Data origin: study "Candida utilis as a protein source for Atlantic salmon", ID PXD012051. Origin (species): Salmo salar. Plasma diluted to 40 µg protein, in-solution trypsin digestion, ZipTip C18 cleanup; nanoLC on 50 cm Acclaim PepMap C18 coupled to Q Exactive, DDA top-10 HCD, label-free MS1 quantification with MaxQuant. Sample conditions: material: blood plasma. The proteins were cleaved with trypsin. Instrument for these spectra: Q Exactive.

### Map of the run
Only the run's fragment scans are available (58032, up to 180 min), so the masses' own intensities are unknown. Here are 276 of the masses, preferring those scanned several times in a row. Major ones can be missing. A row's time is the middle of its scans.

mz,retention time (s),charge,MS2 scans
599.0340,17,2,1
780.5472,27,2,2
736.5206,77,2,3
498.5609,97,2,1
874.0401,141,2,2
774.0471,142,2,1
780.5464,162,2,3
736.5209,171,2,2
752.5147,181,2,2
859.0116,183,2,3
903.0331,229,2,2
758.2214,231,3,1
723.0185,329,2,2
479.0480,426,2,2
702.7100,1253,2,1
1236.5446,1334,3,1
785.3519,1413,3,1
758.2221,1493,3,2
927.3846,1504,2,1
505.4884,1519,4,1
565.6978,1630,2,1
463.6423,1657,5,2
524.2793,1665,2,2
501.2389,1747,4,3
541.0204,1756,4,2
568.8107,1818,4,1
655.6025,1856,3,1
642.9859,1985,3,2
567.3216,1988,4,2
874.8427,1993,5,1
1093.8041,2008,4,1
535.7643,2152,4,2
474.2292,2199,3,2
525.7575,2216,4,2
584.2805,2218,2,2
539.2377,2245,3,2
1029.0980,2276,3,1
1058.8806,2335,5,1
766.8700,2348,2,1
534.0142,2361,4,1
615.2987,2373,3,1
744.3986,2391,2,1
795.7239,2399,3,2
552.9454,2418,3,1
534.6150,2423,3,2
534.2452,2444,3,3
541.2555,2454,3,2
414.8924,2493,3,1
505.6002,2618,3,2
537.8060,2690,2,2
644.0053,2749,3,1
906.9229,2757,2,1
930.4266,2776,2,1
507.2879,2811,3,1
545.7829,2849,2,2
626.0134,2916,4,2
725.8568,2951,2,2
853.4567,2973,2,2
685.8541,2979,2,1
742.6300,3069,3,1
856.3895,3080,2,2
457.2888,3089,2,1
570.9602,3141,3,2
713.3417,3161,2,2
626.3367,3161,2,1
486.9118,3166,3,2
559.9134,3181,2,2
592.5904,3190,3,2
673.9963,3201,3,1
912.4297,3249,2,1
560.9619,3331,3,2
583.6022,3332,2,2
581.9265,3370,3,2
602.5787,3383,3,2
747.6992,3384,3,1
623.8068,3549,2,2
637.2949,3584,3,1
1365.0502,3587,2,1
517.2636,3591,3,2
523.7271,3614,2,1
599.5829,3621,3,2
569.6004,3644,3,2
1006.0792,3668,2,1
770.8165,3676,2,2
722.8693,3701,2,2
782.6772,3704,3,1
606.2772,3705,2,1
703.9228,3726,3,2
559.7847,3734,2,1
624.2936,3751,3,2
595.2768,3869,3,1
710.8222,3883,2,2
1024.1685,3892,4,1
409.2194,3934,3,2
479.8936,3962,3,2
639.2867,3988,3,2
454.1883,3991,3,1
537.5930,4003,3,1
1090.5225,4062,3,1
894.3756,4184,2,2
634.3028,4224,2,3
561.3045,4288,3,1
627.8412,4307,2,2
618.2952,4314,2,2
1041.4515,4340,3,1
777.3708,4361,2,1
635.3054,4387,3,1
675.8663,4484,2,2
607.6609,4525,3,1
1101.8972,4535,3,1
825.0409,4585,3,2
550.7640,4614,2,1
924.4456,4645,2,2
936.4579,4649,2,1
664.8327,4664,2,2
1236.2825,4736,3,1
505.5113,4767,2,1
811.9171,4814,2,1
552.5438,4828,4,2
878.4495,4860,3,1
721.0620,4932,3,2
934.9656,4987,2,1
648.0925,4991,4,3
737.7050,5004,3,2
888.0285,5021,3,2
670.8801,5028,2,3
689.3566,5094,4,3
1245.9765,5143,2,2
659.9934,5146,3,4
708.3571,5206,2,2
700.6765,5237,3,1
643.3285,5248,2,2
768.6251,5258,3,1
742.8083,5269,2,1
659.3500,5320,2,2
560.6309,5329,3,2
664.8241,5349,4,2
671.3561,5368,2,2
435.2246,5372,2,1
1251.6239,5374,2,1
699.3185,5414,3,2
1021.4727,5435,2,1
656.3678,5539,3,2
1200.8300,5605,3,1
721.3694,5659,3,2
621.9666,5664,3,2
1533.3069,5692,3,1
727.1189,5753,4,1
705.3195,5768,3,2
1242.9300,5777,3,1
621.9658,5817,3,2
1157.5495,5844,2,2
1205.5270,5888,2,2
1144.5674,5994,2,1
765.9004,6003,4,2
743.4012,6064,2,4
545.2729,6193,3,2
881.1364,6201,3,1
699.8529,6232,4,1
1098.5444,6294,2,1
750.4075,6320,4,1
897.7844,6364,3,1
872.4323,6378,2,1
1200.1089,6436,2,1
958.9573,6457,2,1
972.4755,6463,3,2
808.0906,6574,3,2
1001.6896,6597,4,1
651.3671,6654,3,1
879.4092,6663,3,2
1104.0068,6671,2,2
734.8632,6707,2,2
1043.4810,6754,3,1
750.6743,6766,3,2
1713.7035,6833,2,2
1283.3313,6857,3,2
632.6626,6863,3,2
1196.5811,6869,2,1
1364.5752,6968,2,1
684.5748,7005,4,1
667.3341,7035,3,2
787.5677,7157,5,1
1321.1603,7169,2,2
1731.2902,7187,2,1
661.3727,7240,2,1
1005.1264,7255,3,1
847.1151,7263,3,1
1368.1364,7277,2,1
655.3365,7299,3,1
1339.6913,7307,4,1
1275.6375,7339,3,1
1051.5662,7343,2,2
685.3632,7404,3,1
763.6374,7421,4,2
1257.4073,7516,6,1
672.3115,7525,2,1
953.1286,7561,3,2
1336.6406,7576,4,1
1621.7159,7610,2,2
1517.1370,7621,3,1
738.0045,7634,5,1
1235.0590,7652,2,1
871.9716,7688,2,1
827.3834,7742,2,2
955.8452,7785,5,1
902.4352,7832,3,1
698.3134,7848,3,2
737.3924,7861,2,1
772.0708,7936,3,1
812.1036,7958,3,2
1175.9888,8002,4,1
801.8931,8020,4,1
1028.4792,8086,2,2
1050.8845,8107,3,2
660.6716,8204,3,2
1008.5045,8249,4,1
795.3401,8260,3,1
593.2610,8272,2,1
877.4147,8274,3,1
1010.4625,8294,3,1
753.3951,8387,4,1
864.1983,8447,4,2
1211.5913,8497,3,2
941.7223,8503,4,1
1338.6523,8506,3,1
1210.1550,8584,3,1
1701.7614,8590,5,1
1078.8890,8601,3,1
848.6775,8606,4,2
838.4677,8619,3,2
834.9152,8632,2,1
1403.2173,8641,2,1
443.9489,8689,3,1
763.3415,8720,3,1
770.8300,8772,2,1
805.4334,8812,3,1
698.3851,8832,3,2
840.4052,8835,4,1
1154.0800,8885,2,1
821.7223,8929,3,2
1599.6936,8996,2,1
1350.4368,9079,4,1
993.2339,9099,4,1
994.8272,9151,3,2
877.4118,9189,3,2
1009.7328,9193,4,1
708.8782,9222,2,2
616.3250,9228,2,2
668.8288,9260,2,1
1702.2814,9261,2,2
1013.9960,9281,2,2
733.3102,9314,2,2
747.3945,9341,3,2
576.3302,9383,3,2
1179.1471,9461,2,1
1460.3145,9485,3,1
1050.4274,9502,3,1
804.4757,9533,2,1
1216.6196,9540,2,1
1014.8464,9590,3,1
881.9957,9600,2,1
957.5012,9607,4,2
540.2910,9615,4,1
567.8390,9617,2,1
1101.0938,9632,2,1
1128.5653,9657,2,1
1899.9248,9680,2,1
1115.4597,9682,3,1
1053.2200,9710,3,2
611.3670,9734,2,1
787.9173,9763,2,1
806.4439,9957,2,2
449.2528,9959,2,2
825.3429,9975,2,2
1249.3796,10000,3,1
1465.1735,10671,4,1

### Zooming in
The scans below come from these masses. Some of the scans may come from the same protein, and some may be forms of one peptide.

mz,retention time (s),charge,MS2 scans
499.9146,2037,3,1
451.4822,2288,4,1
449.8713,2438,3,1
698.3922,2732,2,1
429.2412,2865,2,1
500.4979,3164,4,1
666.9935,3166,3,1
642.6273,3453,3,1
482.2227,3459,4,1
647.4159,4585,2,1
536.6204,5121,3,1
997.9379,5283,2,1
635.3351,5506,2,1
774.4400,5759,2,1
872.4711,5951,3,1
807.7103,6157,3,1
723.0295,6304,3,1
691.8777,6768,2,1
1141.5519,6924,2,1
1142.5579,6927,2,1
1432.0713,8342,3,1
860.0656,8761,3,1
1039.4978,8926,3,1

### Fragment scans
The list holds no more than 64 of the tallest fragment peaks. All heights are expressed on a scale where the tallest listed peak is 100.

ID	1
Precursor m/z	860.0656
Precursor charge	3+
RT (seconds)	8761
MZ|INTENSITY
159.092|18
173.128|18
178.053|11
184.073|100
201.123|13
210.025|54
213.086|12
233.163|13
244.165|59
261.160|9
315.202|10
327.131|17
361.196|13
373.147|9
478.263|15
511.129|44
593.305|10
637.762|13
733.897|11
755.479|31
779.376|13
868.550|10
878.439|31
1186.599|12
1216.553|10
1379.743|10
Best hit: ESQEWTYYIAAEEVVWDYAPK at M+1
Certainty: high, 90%
Other possibilities: -
Fragment annotation:
imm. W	159.092
y2	244.165
y3	315.202
b3-H2O	327.131
y4	478.263
y5	593.305
y6	779.376
y7	878.439

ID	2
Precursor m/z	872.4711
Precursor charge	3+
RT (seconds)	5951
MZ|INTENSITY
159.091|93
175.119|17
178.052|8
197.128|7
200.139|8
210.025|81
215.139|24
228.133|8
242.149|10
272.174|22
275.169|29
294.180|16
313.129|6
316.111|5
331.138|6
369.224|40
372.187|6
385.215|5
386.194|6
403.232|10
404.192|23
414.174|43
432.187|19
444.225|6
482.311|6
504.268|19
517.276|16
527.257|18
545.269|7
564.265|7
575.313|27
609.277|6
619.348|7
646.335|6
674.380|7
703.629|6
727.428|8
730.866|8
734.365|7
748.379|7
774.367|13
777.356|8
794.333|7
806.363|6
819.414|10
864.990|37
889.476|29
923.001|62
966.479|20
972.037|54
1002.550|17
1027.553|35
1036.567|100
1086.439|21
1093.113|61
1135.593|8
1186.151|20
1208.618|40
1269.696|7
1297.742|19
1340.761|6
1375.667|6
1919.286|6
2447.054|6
Best hit: TGSWIQVDFQRPVVISQVATQGAK
Certainty: very high, 99%
Other possibilities: -
Fragment annotation:
imm. W	159.091
y2-H2O	200.139
y3	275.169
int GSW-H2O	313.129
int GSW	331.138
y4-H2O	385.215
y4	403.232
a4	404.192
b4-H2O	414.174
b4	432.187
int GSWI	444.225
y5	504.268
a5	517.276
b5-H2O	527.257
b5	545.269
y6	575.313
y7	674.380
y14 2+	727.428
y16 2+	864.990
y9	889.476
y18 2+	972.037
y10	1002.550
y19-NH3 2+	1027.553
y13	1297.742

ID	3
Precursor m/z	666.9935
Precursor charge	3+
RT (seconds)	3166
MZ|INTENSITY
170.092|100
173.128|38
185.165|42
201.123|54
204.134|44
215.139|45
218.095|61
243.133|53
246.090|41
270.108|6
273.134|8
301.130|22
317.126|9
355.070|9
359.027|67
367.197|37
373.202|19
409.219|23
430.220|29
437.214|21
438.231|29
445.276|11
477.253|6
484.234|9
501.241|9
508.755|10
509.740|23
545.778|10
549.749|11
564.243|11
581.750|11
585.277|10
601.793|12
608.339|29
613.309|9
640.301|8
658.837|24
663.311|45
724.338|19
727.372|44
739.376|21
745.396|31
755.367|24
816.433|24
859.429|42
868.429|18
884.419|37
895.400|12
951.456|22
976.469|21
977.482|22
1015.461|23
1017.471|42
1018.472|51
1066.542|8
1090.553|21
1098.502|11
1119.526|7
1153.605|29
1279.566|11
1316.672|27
Best hit: NMADLHYSLHAHGIAYGK at M+1
Certainty: very high, 99%
Other possibilities: -
Fragment annotation:
y2	204.134
a2	218.095
b2	246.090
b3	317.126
y3	367.197
y7 2+	373.202
int SLHA	409.219
int ADLH	437.214
y4	438.231
y9 2+	477.253
int LHYS	501.241
y6	608.339
y12 2+	658.837
y13 2+	727.372
y7	745.396
y8	816.433
y16-NH3 2+	868.429
y11	1153.605
y12	1316.672

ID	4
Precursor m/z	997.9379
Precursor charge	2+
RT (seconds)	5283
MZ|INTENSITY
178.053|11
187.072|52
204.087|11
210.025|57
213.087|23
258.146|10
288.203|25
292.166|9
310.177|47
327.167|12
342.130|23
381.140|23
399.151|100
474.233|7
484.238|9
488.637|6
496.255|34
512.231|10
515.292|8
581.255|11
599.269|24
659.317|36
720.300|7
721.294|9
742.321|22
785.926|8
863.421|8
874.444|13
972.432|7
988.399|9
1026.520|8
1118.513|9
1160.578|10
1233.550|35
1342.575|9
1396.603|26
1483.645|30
Best hit: (pyro)-QTEGLSYDDESKYWYK
Certainty: very high, 99%
Other possibilities: -
Fragment annotation:
int EG	187.072
b2	213.087
int GLS	258.146
y2-H2O	292.166
y2	310.177
b3	342.130
b4-H2O	381.140
b4	399.151
a5	484.238
y3	496.255
b5	512.231
b6-H2O	581.255
b6	599.269
y4	659.317
y11 2+	742.321
y6	874.444
y8	1118.513
y9	1233.550
y10	1396.603
y11	1483.645

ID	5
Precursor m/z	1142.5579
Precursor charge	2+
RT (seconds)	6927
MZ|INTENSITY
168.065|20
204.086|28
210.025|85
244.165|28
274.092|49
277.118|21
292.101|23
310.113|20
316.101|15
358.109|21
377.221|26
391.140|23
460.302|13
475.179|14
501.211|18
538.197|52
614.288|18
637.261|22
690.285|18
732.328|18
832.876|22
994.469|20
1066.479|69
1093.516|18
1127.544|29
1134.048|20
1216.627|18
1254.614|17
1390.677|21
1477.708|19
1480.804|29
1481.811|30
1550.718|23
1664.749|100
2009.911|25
Best hit: C(cam)TFEVWSRPWLSDIQMVK at M+2
Certainty: high, 85%
Other possibilities: other (very low, 15%)
Fragment annotation:
y3	377.221
b3-H2O	391.140
b4	538.197
b5	637.261
b13 2+	832.876
b8	1066.479
y10	1216.627
b13	1664.749

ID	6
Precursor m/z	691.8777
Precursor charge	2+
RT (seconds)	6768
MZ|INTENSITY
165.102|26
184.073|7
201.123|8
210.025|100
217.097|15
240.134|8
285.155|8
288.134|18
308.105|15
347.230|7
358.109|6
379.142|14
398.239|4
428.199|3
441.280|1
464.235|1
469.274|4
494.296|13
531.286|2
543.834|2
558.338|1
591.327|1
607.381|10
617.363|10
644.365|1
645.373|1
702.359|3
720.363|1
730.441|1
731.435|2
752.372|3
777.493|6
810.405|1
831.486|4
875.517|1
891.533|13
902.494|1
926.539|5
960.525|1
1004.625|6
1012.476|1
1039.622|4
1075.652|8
Best hit: FC(cam)AINGIIFSLK
Certainty: very high, 99%
Other possibilities: -
Fragment annotation:
int ING	285.155
b2	308.105
y3	347.230
b3	379.142
int INGI	398.239
y4	494.296
y5	607.381
y7	777.493
y8	891.533
y9	1004.625
y10	1075.652

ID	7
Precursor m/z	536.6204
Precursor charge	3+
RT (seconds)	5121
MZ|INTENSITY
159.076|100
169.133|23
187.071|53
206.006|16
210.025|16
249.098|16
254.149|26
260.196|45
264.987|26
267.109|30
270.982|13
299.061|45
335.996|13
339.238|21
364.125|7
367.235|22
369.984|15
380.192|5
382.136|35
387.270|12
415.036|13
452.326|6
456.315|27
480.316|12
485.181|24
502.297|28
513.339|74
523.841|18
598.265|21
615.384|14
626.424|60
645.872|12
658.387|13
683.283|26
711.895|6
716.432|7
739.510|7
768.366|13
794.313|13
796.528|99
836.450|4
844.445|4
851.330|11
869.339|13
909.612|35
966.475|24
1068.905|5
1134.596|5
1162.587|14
Best hit: GEMDEHLGILGPVIK
Certainty: very high, 99%
Other possibilities: -
Fragment annotation:
a2	159.076
b2	187.071
int EH-H2O	249.098
int GPV	254.149
y2	260.196
int EH	267.109
int DEH-H2O	364.125
int LGPV	367.235
int EHL	380.192
int DEH	382.136
y4	456.315
y5	513.339
y10 2+	523.841
y6	626.424
y12 2+	645.872
y7	739.510
b7-H2O	794.313
y8	796.528
b8-H2O	851.330
b8	869.339
y9	909.612

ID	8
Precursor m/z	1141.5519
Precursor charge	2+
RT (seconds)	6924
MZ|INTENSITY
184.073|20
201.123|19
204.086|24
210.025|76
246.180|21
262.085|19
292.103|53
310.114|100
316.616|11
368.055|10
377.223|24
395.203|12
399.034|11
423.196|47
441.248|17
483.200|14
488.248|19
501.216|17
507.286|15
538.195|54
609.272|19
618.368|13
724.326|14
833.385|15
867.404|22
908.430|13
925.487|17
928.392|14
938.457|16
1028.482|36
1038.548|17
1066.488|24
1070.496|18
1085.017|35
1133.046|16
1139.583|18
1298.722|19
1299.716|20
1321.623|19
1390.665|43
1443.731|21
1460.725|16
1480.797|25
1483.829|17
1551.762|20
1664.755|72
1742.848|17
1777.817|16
Best hit: C(cam)TFEVWSRPWLSDIQMVK
Certainty: high, 90%
Other possibilities: -
Fragment annotation:
y2	246.180
b2	262.085
y3	377.223
y4-NH3	488.248
b4	538.195
y5	618.368
b8	1066.488
precursor-NH3 2+	1133.046
b13	1664.755
b14	1777.817

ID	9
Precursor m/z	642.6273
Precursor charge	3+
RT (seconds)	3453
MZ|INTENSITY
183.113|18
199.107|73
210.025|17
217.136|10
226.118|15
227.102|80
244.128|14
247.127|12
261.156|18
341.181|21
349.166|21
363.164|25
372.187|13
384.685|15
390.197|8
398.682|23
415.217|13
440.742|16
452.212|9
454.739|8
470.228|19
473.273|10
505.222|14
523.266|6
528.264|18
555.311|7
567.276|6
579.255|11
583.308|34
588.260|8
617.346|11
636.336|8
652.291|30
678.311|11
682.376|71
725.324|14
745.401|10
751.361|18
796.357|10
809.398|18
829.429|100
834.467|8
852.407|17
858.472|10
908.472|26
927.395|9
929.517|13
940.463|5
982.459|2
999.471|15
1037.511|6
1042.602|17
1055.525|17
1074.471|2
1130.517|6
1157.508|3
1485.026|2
Best hit: SDKEQHAMFTVFDENK
Certainty: very high, 99%
Other possibilities: -
Fragment annotation:
y2-NH3	244.128
y2	261.156
b6 2+	363.164
y3-H2O	372.187
y3	390.197
b7 2+	398.682
y4	505.222
b10-H2O 2+	579.255
b5	588.260
y5	652.291
b6	725.324
y6	751.361
b7	796.357
y7	852.407
b8	927.395
y8-NH3	982.459
y8	999.471
b9	1074.471
y9	1130.517
b10-H2O	1157.508

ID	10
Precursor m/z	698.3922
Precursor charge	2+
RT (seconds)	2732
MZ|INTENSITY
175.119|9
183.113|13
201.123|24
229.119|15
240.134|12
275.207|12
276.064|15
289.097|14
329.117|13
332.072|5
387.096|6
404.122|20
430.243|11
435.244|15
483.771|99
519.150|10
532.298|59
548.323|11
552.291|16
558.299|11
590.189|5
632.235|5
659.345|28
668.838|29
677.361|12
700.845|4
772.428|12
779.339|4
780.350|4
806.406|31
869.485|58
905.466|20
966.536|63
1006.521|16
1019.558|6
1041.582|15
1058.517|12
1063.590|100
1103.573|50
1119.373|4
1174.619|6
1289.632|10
Best hit: GFKPPPITGQTPR
Certainty: very high, 99%
Other possibilities: -
Fragment annotation:
y1	175.119
b4	430.243
y8 2+	435.244
y9 2+	483.771
y10 2+	532.298
y5	558.299
y6	659.345
y7	772.428
y8	869.485
y9	966.536
y10	1063.590

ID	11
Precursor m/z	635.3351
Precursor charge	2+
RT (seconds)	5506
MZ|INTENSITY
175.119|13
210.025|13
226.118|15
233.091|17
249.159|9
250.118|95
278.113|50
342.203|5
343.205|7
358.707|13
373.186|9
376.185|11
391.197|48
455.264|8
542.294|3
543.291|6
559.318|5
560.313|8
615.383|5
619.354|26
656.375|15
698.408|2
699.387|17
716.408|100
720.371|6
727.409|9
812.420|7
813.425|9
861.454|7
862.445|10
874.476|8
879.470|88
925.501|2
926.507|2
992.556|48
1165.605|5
Best hit: NYIYPPIFSR
Certainty: very high, 99%
Other possibilities: -
Fragment annotation:
y1	175.119
a2	250.118
b2	278.113
y6 2+	358.707
b3-H2O	373.186
b3	391.197
int PPIF	455.264
int PPIFS	542.294
y5	619.354
y6-NH3	699.387
y6	716.408
b7	861.454
y7-NH3	862.445
y7	879.470
y8	992.556

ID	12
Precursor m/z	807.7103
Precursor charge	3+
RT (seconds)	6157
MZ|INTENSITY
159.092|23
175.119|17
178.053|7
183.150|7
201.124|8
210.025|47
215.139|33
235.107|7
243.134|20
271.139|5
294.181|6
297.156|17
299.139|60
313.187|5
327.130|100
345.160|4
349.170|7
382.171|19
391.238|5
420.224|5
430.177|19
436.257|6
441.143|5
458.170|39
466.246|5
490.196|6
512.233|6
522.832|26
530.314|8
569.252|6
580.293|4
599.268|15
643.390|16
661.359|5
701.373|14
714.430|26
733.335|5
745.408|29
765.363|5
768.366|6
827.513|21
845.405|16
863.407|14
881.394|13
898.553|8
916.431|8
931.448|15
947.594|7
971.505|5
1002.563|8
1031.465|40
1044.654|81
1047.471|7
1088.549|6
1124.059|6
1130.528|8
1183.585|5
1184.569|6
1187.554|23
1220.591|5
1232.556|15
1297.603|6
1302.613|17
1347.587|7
Best hit: YYYIAAVNIDWDYTSNGPHR at M+3
Certainty: moderate, 65%
Other possibilities: YYYIAAVN(deam)IDWDYTSNGPHR at M+2 (very low, 20%)
Fragment annotation for the first candidate:
imm. W	159.092
y1	175.119
a2	299.139
b2	327.130
y4	466.246
b3	490.196
y5	580.293
y7	768.366
y8	931.448
y10	1232.556
y11	1347.587

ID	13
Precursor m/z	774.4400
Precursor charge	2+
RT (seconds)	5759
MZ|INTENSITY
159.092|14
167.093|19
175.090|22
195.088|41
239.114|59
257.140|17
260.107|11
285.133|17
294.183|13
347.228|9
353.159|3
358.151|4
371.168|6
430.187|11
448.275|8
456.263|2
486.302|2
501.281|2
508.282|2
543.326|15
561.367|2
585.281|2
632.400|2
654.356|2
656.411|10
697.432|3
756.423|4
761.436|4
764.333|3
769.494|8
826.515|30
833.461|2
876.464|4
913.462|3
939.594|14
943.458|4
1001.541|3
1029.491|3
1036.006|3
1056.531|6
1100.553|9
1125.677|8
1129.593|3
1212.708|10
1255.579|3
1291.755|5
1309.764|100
Best hit: THPSWLGLLGPTIR
Certainty: very high, 99%
Other possibilities: -
Fragment annotation:
imm. W	159.092
b2	239.114
int PSW-H2O	353.159
int PSW	371.168
y4	486.302
y5	543.326
y6	656.411
y7	769.494
y8	826.515
y9	939.594
y10	1125.677
y11	1212.708
y12-H2O	1291.755
y12	1309.764

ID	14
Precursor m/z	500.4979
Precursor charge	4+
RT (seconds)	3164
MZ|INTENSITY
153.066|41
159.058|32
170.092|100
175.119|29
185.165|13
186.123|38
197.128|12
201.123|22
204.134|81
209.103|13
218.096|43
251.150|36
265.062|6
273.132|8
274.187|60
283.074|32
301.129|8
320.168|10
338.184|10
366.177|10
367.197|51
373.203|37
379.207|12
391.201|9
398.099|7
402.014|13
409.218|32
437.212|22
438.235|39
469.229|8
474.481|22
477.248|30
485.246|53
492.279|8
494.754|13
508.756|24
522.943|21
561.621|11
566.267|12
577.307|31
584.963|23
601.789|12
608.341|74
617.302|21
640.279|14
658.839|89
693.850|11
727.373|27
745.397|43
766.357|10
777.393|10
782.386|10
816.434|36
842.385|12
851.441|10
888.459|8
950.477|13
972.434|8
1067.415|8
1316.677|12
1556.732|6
Best hit: NMADLHYSLHAHGIAYGK at M+1
Certainty: very high, 98%
Other possibilities: -
Fragment annotation:
y2-H2O	186.123
int SL	201.123
y2	204.134
int HA	209.103
a2	218.096
int LH	251.150
int HY-CO	273.132
int HY	301.129
int SLH-H2O	320.168
int SLH	338.184
int DLH	366.177
y3	367.197
y7 2+	373.203
int AHGI	379.207
int SLHA	409.218
int ADLH	437.212
y4	438.235
y9 2+	477.248
y13 3+	485.246
y14 3+	522.943
y11 2+	577.307
y16 3+	584.963
y6	608.341
y12 2+	658.839
y13 2+	727.373
y7	745.397
y8	816.434
y12	1316.677

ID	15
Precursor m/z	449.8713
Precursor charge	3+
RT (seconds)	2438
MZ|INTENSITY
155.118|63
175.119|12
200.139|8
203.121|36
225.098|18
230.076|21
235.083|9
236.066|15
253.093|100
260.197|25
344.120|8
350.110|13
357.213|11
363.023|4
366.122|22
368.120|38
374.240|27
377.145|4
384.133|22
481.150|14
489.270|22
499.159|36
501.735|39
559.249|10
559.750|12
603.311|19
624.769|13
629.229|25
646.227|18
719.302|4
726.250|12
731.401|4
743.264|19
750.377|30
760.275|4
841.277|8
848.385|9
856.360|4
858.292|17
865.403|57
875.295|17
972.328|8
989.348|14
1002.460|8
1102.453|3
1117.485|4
Best hit: VMDHDFNDNLK
Certainty: very high, 99%
Other possibilities: -
Fragment annotation:
a2	203.121
y2	260.197
int NDN	344.120
y3-NH3	357.213
int DHD	368.120
y3	374.240
int DFN	377.145
int MDH	384.133
y4	489.270
int MDHD	499.159
y8 2+	501.735
y9 2+	559.249
y9 2+ isotope	559.750
y5	603.311
y10 2+	624.769
y6	750.377
y7-NH3	848.385
y7	865.403
y8	1002.460
y9	1117.485

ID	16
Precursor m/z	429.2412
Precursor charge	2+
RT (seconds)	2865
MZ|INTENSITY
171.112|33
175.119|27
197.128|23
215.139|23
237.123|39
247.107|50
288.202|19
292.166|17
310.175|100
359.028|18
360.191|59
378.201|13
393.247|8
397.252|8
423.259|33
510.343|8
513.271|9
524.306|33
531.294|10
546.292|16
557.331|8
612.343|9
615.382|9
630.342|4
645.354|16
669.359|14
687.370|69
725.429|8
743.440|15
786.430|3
Best hit: AVYTLYK
Certainty: very high, 99%
Other possibilities: -
Fragment annotation:
b2	171.112
int TL-H2O	197.128
int TL	215.139
y2-H2O	292.166
y2	310.175
int YTL-H2O	360.191
int YTL	378.201
y3	423.259
y4	524.306
y5-H2O	669.359
y5	687.370
y6	786.430

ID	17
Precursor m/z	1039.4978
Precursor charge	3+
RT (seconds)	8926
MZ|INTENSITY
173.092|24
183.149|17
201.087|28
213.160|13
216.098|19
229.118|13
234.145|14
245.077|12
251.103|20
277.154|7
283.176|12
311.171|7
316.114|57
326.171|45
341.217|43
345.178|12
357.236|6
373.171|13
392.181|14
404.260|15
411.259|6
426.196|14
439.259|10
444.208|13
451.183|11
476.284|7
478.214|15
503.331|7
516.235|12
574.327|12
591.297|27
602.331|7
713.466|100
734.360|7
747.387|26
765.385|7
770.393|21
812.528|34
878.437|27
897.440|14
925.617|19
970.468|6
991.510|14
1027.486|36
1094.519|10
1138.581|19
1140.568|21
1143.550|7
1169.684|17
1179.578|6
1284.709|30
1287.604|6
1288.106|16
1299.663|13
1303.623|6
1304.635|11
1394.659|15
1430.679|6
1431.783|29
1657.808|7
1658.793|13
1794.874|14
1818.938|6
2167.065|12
Best hit: AGSLDVSGEQVMFHQEYVFLMGVLDESK at M+1
Certainty: low, 55%
Other possibilities: AGSLDVSGEQ(deam)VMFHQEYVFLMGVLDESK (very low, 25%); other (very low, 20%)
Fragment annotation for the first candidate:
y3-H2O 2+	173.092
b3	216.098
y2	234.145
b4-H2O	311.171
y3-H2O	345.178
int GSLD	373.171
int EYV	392.181
b5-H2O	426.196
b5	444.208
y4	478.214
y5	591.297
y7	747.387
y13 2+	765.385
y8	878.437
y9	991.510
y10	1138.581
y14	1657.808
y15	1794.874

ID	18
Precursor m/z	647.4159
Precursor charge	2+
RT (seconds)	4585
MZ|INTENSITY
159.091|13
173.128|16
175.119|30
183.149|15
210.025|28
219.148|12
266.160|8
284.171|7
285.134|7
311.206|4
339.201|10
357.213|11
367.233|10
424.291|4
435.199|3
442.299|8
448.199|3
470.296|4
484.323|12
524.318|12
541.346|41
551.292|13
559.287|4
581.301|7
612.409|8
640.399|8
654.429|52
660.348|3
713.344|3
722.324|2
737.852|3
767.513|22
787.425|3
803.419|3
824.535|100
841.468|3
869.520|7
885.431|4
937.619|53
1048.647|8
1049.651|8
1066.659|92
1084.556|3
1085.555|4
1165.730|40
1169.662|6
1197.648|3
Best hit: KVELGIIGPVIR
Certainty: very high, 99%
Other possibilities: -
Fragment annotation:
y1	175.119
b3-H2O	339.201
b3	357.213
int IGPV	367.233
a4	442.299
b4	470.296
y4	484.323
y5-NH3	524.318
y5	541.346
a6	612.409
b6	640.399
y6	654.429
y7	767.513
y8	824.535
y9	937.619
y10-H2O	1048.647
y10-H2O isotope	1049.651
y10	1066.659
y11	1165.730

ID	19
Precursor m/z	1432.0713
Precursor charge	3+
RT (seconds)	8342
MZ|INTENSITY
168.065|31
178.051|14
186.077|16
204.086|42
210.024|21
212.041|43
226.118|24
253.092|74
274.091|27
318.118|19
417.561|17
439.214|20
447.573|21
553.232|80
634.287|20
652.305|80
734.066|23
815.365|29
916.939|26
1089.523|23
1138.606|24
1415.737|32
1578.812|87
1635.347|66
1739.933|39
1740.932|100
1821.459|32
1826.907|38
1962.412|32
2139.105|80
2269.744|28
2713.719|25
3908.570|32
Best hit: DHTQAVYPLLPGGFATLEMLPSKPGLWQLESEVGLSQQR at M+1
Certainty: low, 60%
Other possibilities: other (low, 40%)
Fragment annotation:
b2	253.092
b5	553.232
b6-H2O	634.287
b6	652.305
b7	815.365
b10	1138.606
y32 2+	1739.933
y33 2+	1821.459
y16	1826.907
y19	2139.105

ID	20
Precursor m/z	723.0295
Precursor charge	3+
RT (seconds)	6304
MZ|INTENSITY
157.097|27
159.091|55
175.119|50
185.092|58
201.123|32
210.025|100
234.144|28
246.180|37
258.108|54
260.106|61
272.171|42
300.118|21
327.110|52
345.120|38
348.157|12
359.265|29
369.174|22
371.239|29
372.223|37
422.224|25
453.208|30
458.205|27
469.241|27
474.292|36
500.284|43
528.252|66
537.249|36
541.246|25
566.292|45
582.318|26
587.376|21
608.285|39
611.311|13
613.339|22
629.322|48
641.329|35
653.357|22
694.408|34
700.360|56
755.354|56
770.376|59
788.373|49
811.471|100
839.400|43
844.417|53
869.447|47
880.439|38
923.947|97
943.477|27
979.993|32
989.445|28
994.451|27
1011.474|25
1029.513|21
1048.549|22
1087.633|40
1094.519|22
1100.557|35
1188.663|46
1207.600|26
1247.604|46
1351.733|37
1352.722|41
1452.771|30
Best hit: AADPSC(cam)LTYTYLSHIDIVK
Certainty: very high, 99%
Other possibilities: -
Fragment annotation:
y2	246.180
b3	258.108
y3	359.265
y4	474.292
y5	587.376
y7	811.471
y10	1188.663
y11	1351.733
y12	1452.771

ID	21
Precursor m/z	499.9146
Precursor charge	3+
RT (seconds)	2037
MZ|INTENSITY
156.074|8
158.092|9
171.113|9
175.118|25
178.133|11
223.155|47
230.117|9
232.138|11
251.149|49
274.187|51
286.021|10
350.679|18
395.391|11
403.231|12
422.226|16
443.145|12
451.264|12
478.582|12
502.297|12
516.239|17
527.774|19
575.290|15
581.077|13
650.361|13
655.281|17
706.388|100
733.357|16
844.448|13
Best hit: HLEAGM(ox)HGFVEVR
Certainty: very high, 99%
Other possibilities: -
Fragment annotation:
y1-NH3	158.092
y1	175.118
a2	223.155
b2	251.149
y2	274.187
y3	403.231
y7 2+	422.226
precursor-CH4SO 3+	478.582
y4	502.297
b6	655.281
y6	706.388

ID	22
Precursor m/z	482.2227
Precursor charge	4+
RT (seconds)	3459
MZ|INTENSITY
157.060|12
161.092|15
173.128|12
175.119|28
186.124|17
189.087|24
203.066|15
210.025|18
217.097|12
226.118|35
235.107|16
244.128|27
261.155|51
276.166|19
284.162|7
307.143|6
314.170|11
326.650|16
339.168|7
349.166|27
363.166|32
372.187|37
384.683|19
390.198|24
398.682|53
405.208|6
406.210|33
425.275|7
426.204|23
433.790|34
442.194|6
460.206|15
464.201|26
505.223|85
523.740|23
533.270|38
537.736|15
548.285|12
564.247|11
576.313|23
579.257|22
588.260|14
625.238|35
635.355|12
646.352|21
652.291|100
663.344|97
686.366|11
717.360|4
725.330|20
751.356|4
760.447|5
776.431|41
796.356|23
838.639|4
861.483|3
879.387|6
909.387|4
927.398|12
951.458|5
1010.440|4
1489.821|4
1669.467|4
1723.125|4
The same neutral mass as scan 9, at another charge and at about the same time. The peaks in common include scan 9's b7, b7 2+, b8, y2, y3, y4, y5 and y6.
Best hit: SDKEQHAMFTVFDENK
Certainty: very high, 99%
Other possibilities: -
Fragment annotation:
b2	203.066
y2-NH3	244.128
y2	261.155
y5 2+	326.650
b6 2+	363.166
y3-H2O	372.187
y3	390.198
b7 2+	398.682
b4-H2O	442.194
b4	460.206
b8 2+	464.201
y4	505.223
b9 2+	537.736
b10-H2O 2+	579.257
b5	588.260
y5	652.291
y6	751.356
b7	796.356
b8-H2O	909.387
b8	927.398
Likely also present: IAELENQLQETR (3+), giving y1 175.119, y2 276.166, b3 314.170, y3 405.208, y4 533.270, y5 646.352

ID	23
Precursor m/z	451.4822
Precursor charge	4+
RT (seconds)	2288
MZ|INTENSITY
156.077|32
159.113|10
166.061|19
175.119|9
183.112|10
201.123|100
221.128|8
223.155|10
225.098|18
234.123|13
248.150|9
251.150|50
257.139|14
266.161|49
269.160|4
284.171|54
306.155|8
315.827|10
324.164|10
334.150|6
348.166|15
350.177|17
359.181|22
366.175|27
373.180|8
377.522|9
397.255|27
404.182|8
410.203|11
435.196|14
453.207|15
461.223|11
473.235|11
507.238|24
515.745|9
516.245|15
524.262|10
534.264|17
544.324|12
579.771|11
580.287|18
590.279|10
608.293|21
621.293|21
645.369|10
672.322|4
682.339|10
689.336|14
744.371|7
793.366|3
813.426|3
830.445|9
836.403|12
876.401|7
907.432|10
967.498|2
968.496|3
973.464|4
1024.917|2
Best hit: DLHSVHFHGQTFIHK
Certainty: very high, 99%
Other possibilities: -
Fragment annotation:
a2	201.123
int LH-CO	223.155
int HS	225.098
int LH	251.150
y2-H2O	266.161
y2	284.171
int HSV-H2O	306.155
int HSV	324.164
b3-H2O	348.166
b3	366.175
y3	397.255
b4-H2O	435.196
b4	453.207
int HSVH	461.223
b9 2+	515.745
b5-H2O	534.264
y4	544.324
b10 2+	579.771
b11-H2O 2+	621.293
y5	645.369
b6	689.336
y7-NH3	813.426
y7	830.445
b7	836.403
y8	967.498
y8 isotope	968.496
b8	973.464

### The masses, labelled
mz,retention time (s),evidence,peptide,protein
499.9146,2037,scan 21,HLEAGM(ox)HGFVEVR,ferroxidase (A0A1S3NXF1)
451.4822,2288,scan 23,DLHSVHFHGQTFIHK,ferroxidase (A0A1S3NXF1)
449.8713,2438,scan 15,VMDHDFNDNLK,ferroxidase (A0A1S3NXF1)
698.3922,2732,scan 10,GFKPPPITGQTPR,ferroxidase (A0A1S3NXF1)
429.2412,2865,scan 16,AVYTLYK,ferroxidase (A0A1S3NXF1)
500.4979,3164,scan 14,NMADLHYSLHAHGIAYGK at M+1,ferroxidase (A0A1S3NXF1)
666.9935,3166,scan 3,NMADLHYSLHAHGIAYGK at M+1,ferroxidase (A0A1S3NXF1)
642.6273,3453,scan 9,SDKEQHAMFTVFDENK,ferroxidase (A0A1S3NXF1)
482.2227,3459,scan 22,SDKEQHAMFTVFDENK,ferroxidase (A0A1S3NXF1)
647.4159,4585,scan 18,KVELGIIGPVIR,ferroxidase (A0A1S3NXF1)
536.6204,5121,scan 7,GEMDEHLGILGPVIK,ferroxidase (A0A1S3NXF1)
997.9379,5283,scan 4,(pyro)-QTEGLSYDDESKYWYK,ferroxidase (A0A1S3NXF1)
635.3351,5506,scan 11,NYIYPPIFSR,ferroxidase (A0A1S3NXF1)
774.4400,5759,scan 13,THPSWLGLLGPTIR,ferroxidase (A0A1S3NXF1)
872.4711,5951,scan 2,TGSWIQVDFQRPVVISQVATQGAK,ferroxidase (A0A1S3NXF1)
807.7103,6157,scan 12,YYYIAAVNIDWDYTSNGPHR at M+3 (uncertain),ferroxidase (A0A1S3NXF1)
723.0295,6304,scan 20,AADPSC(cam)LTYTYLSHIDIVK,ferroxidase (A0A1S3NXF1)
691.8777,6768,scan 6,FC(cam)AINGIIFSLK,ferroxidase (A0A1S3NXF1)
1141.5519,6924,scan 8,C(cam)TFEVWSRPWLSDIQMVK,CYT
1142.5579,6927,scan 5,C(cam)TFEVWSRPWLSDIQMVK at M+2,CYT
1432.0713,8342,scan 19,DHTQAVYPLLPGGFATLEMLPSKPGLWQLESEVGLSQQR at M+1 (uncertain),"ferroxidase (A0A1S3NXF1), if the peptide is right"
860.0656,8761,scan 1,ESQEWTYYIAAEEVVWDYAPK at M+1,ferroxidase (A0A1S3NXF1)
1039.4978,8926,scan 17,AGSLDVSGEQVMFHQEYVFLMGVLDESK at M+1 (uncertain),ferroxidase (A0A1S3NXF1)

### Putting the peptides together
- Scans 1, 2, 3, 4, 6, 7, 9, 10, 11, 12, 13, 14, 15, 16, 17, 18, 20, 21, 22 and 23: 18 peptides of ferroxidase (f5, A0A1S3NXF1). These scans cover residues 74-93, 115-128, 141-158, 199-217, 232-259, 361-373, 392-412, 440-446, 460-471, 583-598, 1302-1314, 1458-1472, 1503-1518, 1620-1642, 1664-1678, 1779-1802 and 2010-2019 of its 2044 residues. Scan 19 may belong here too.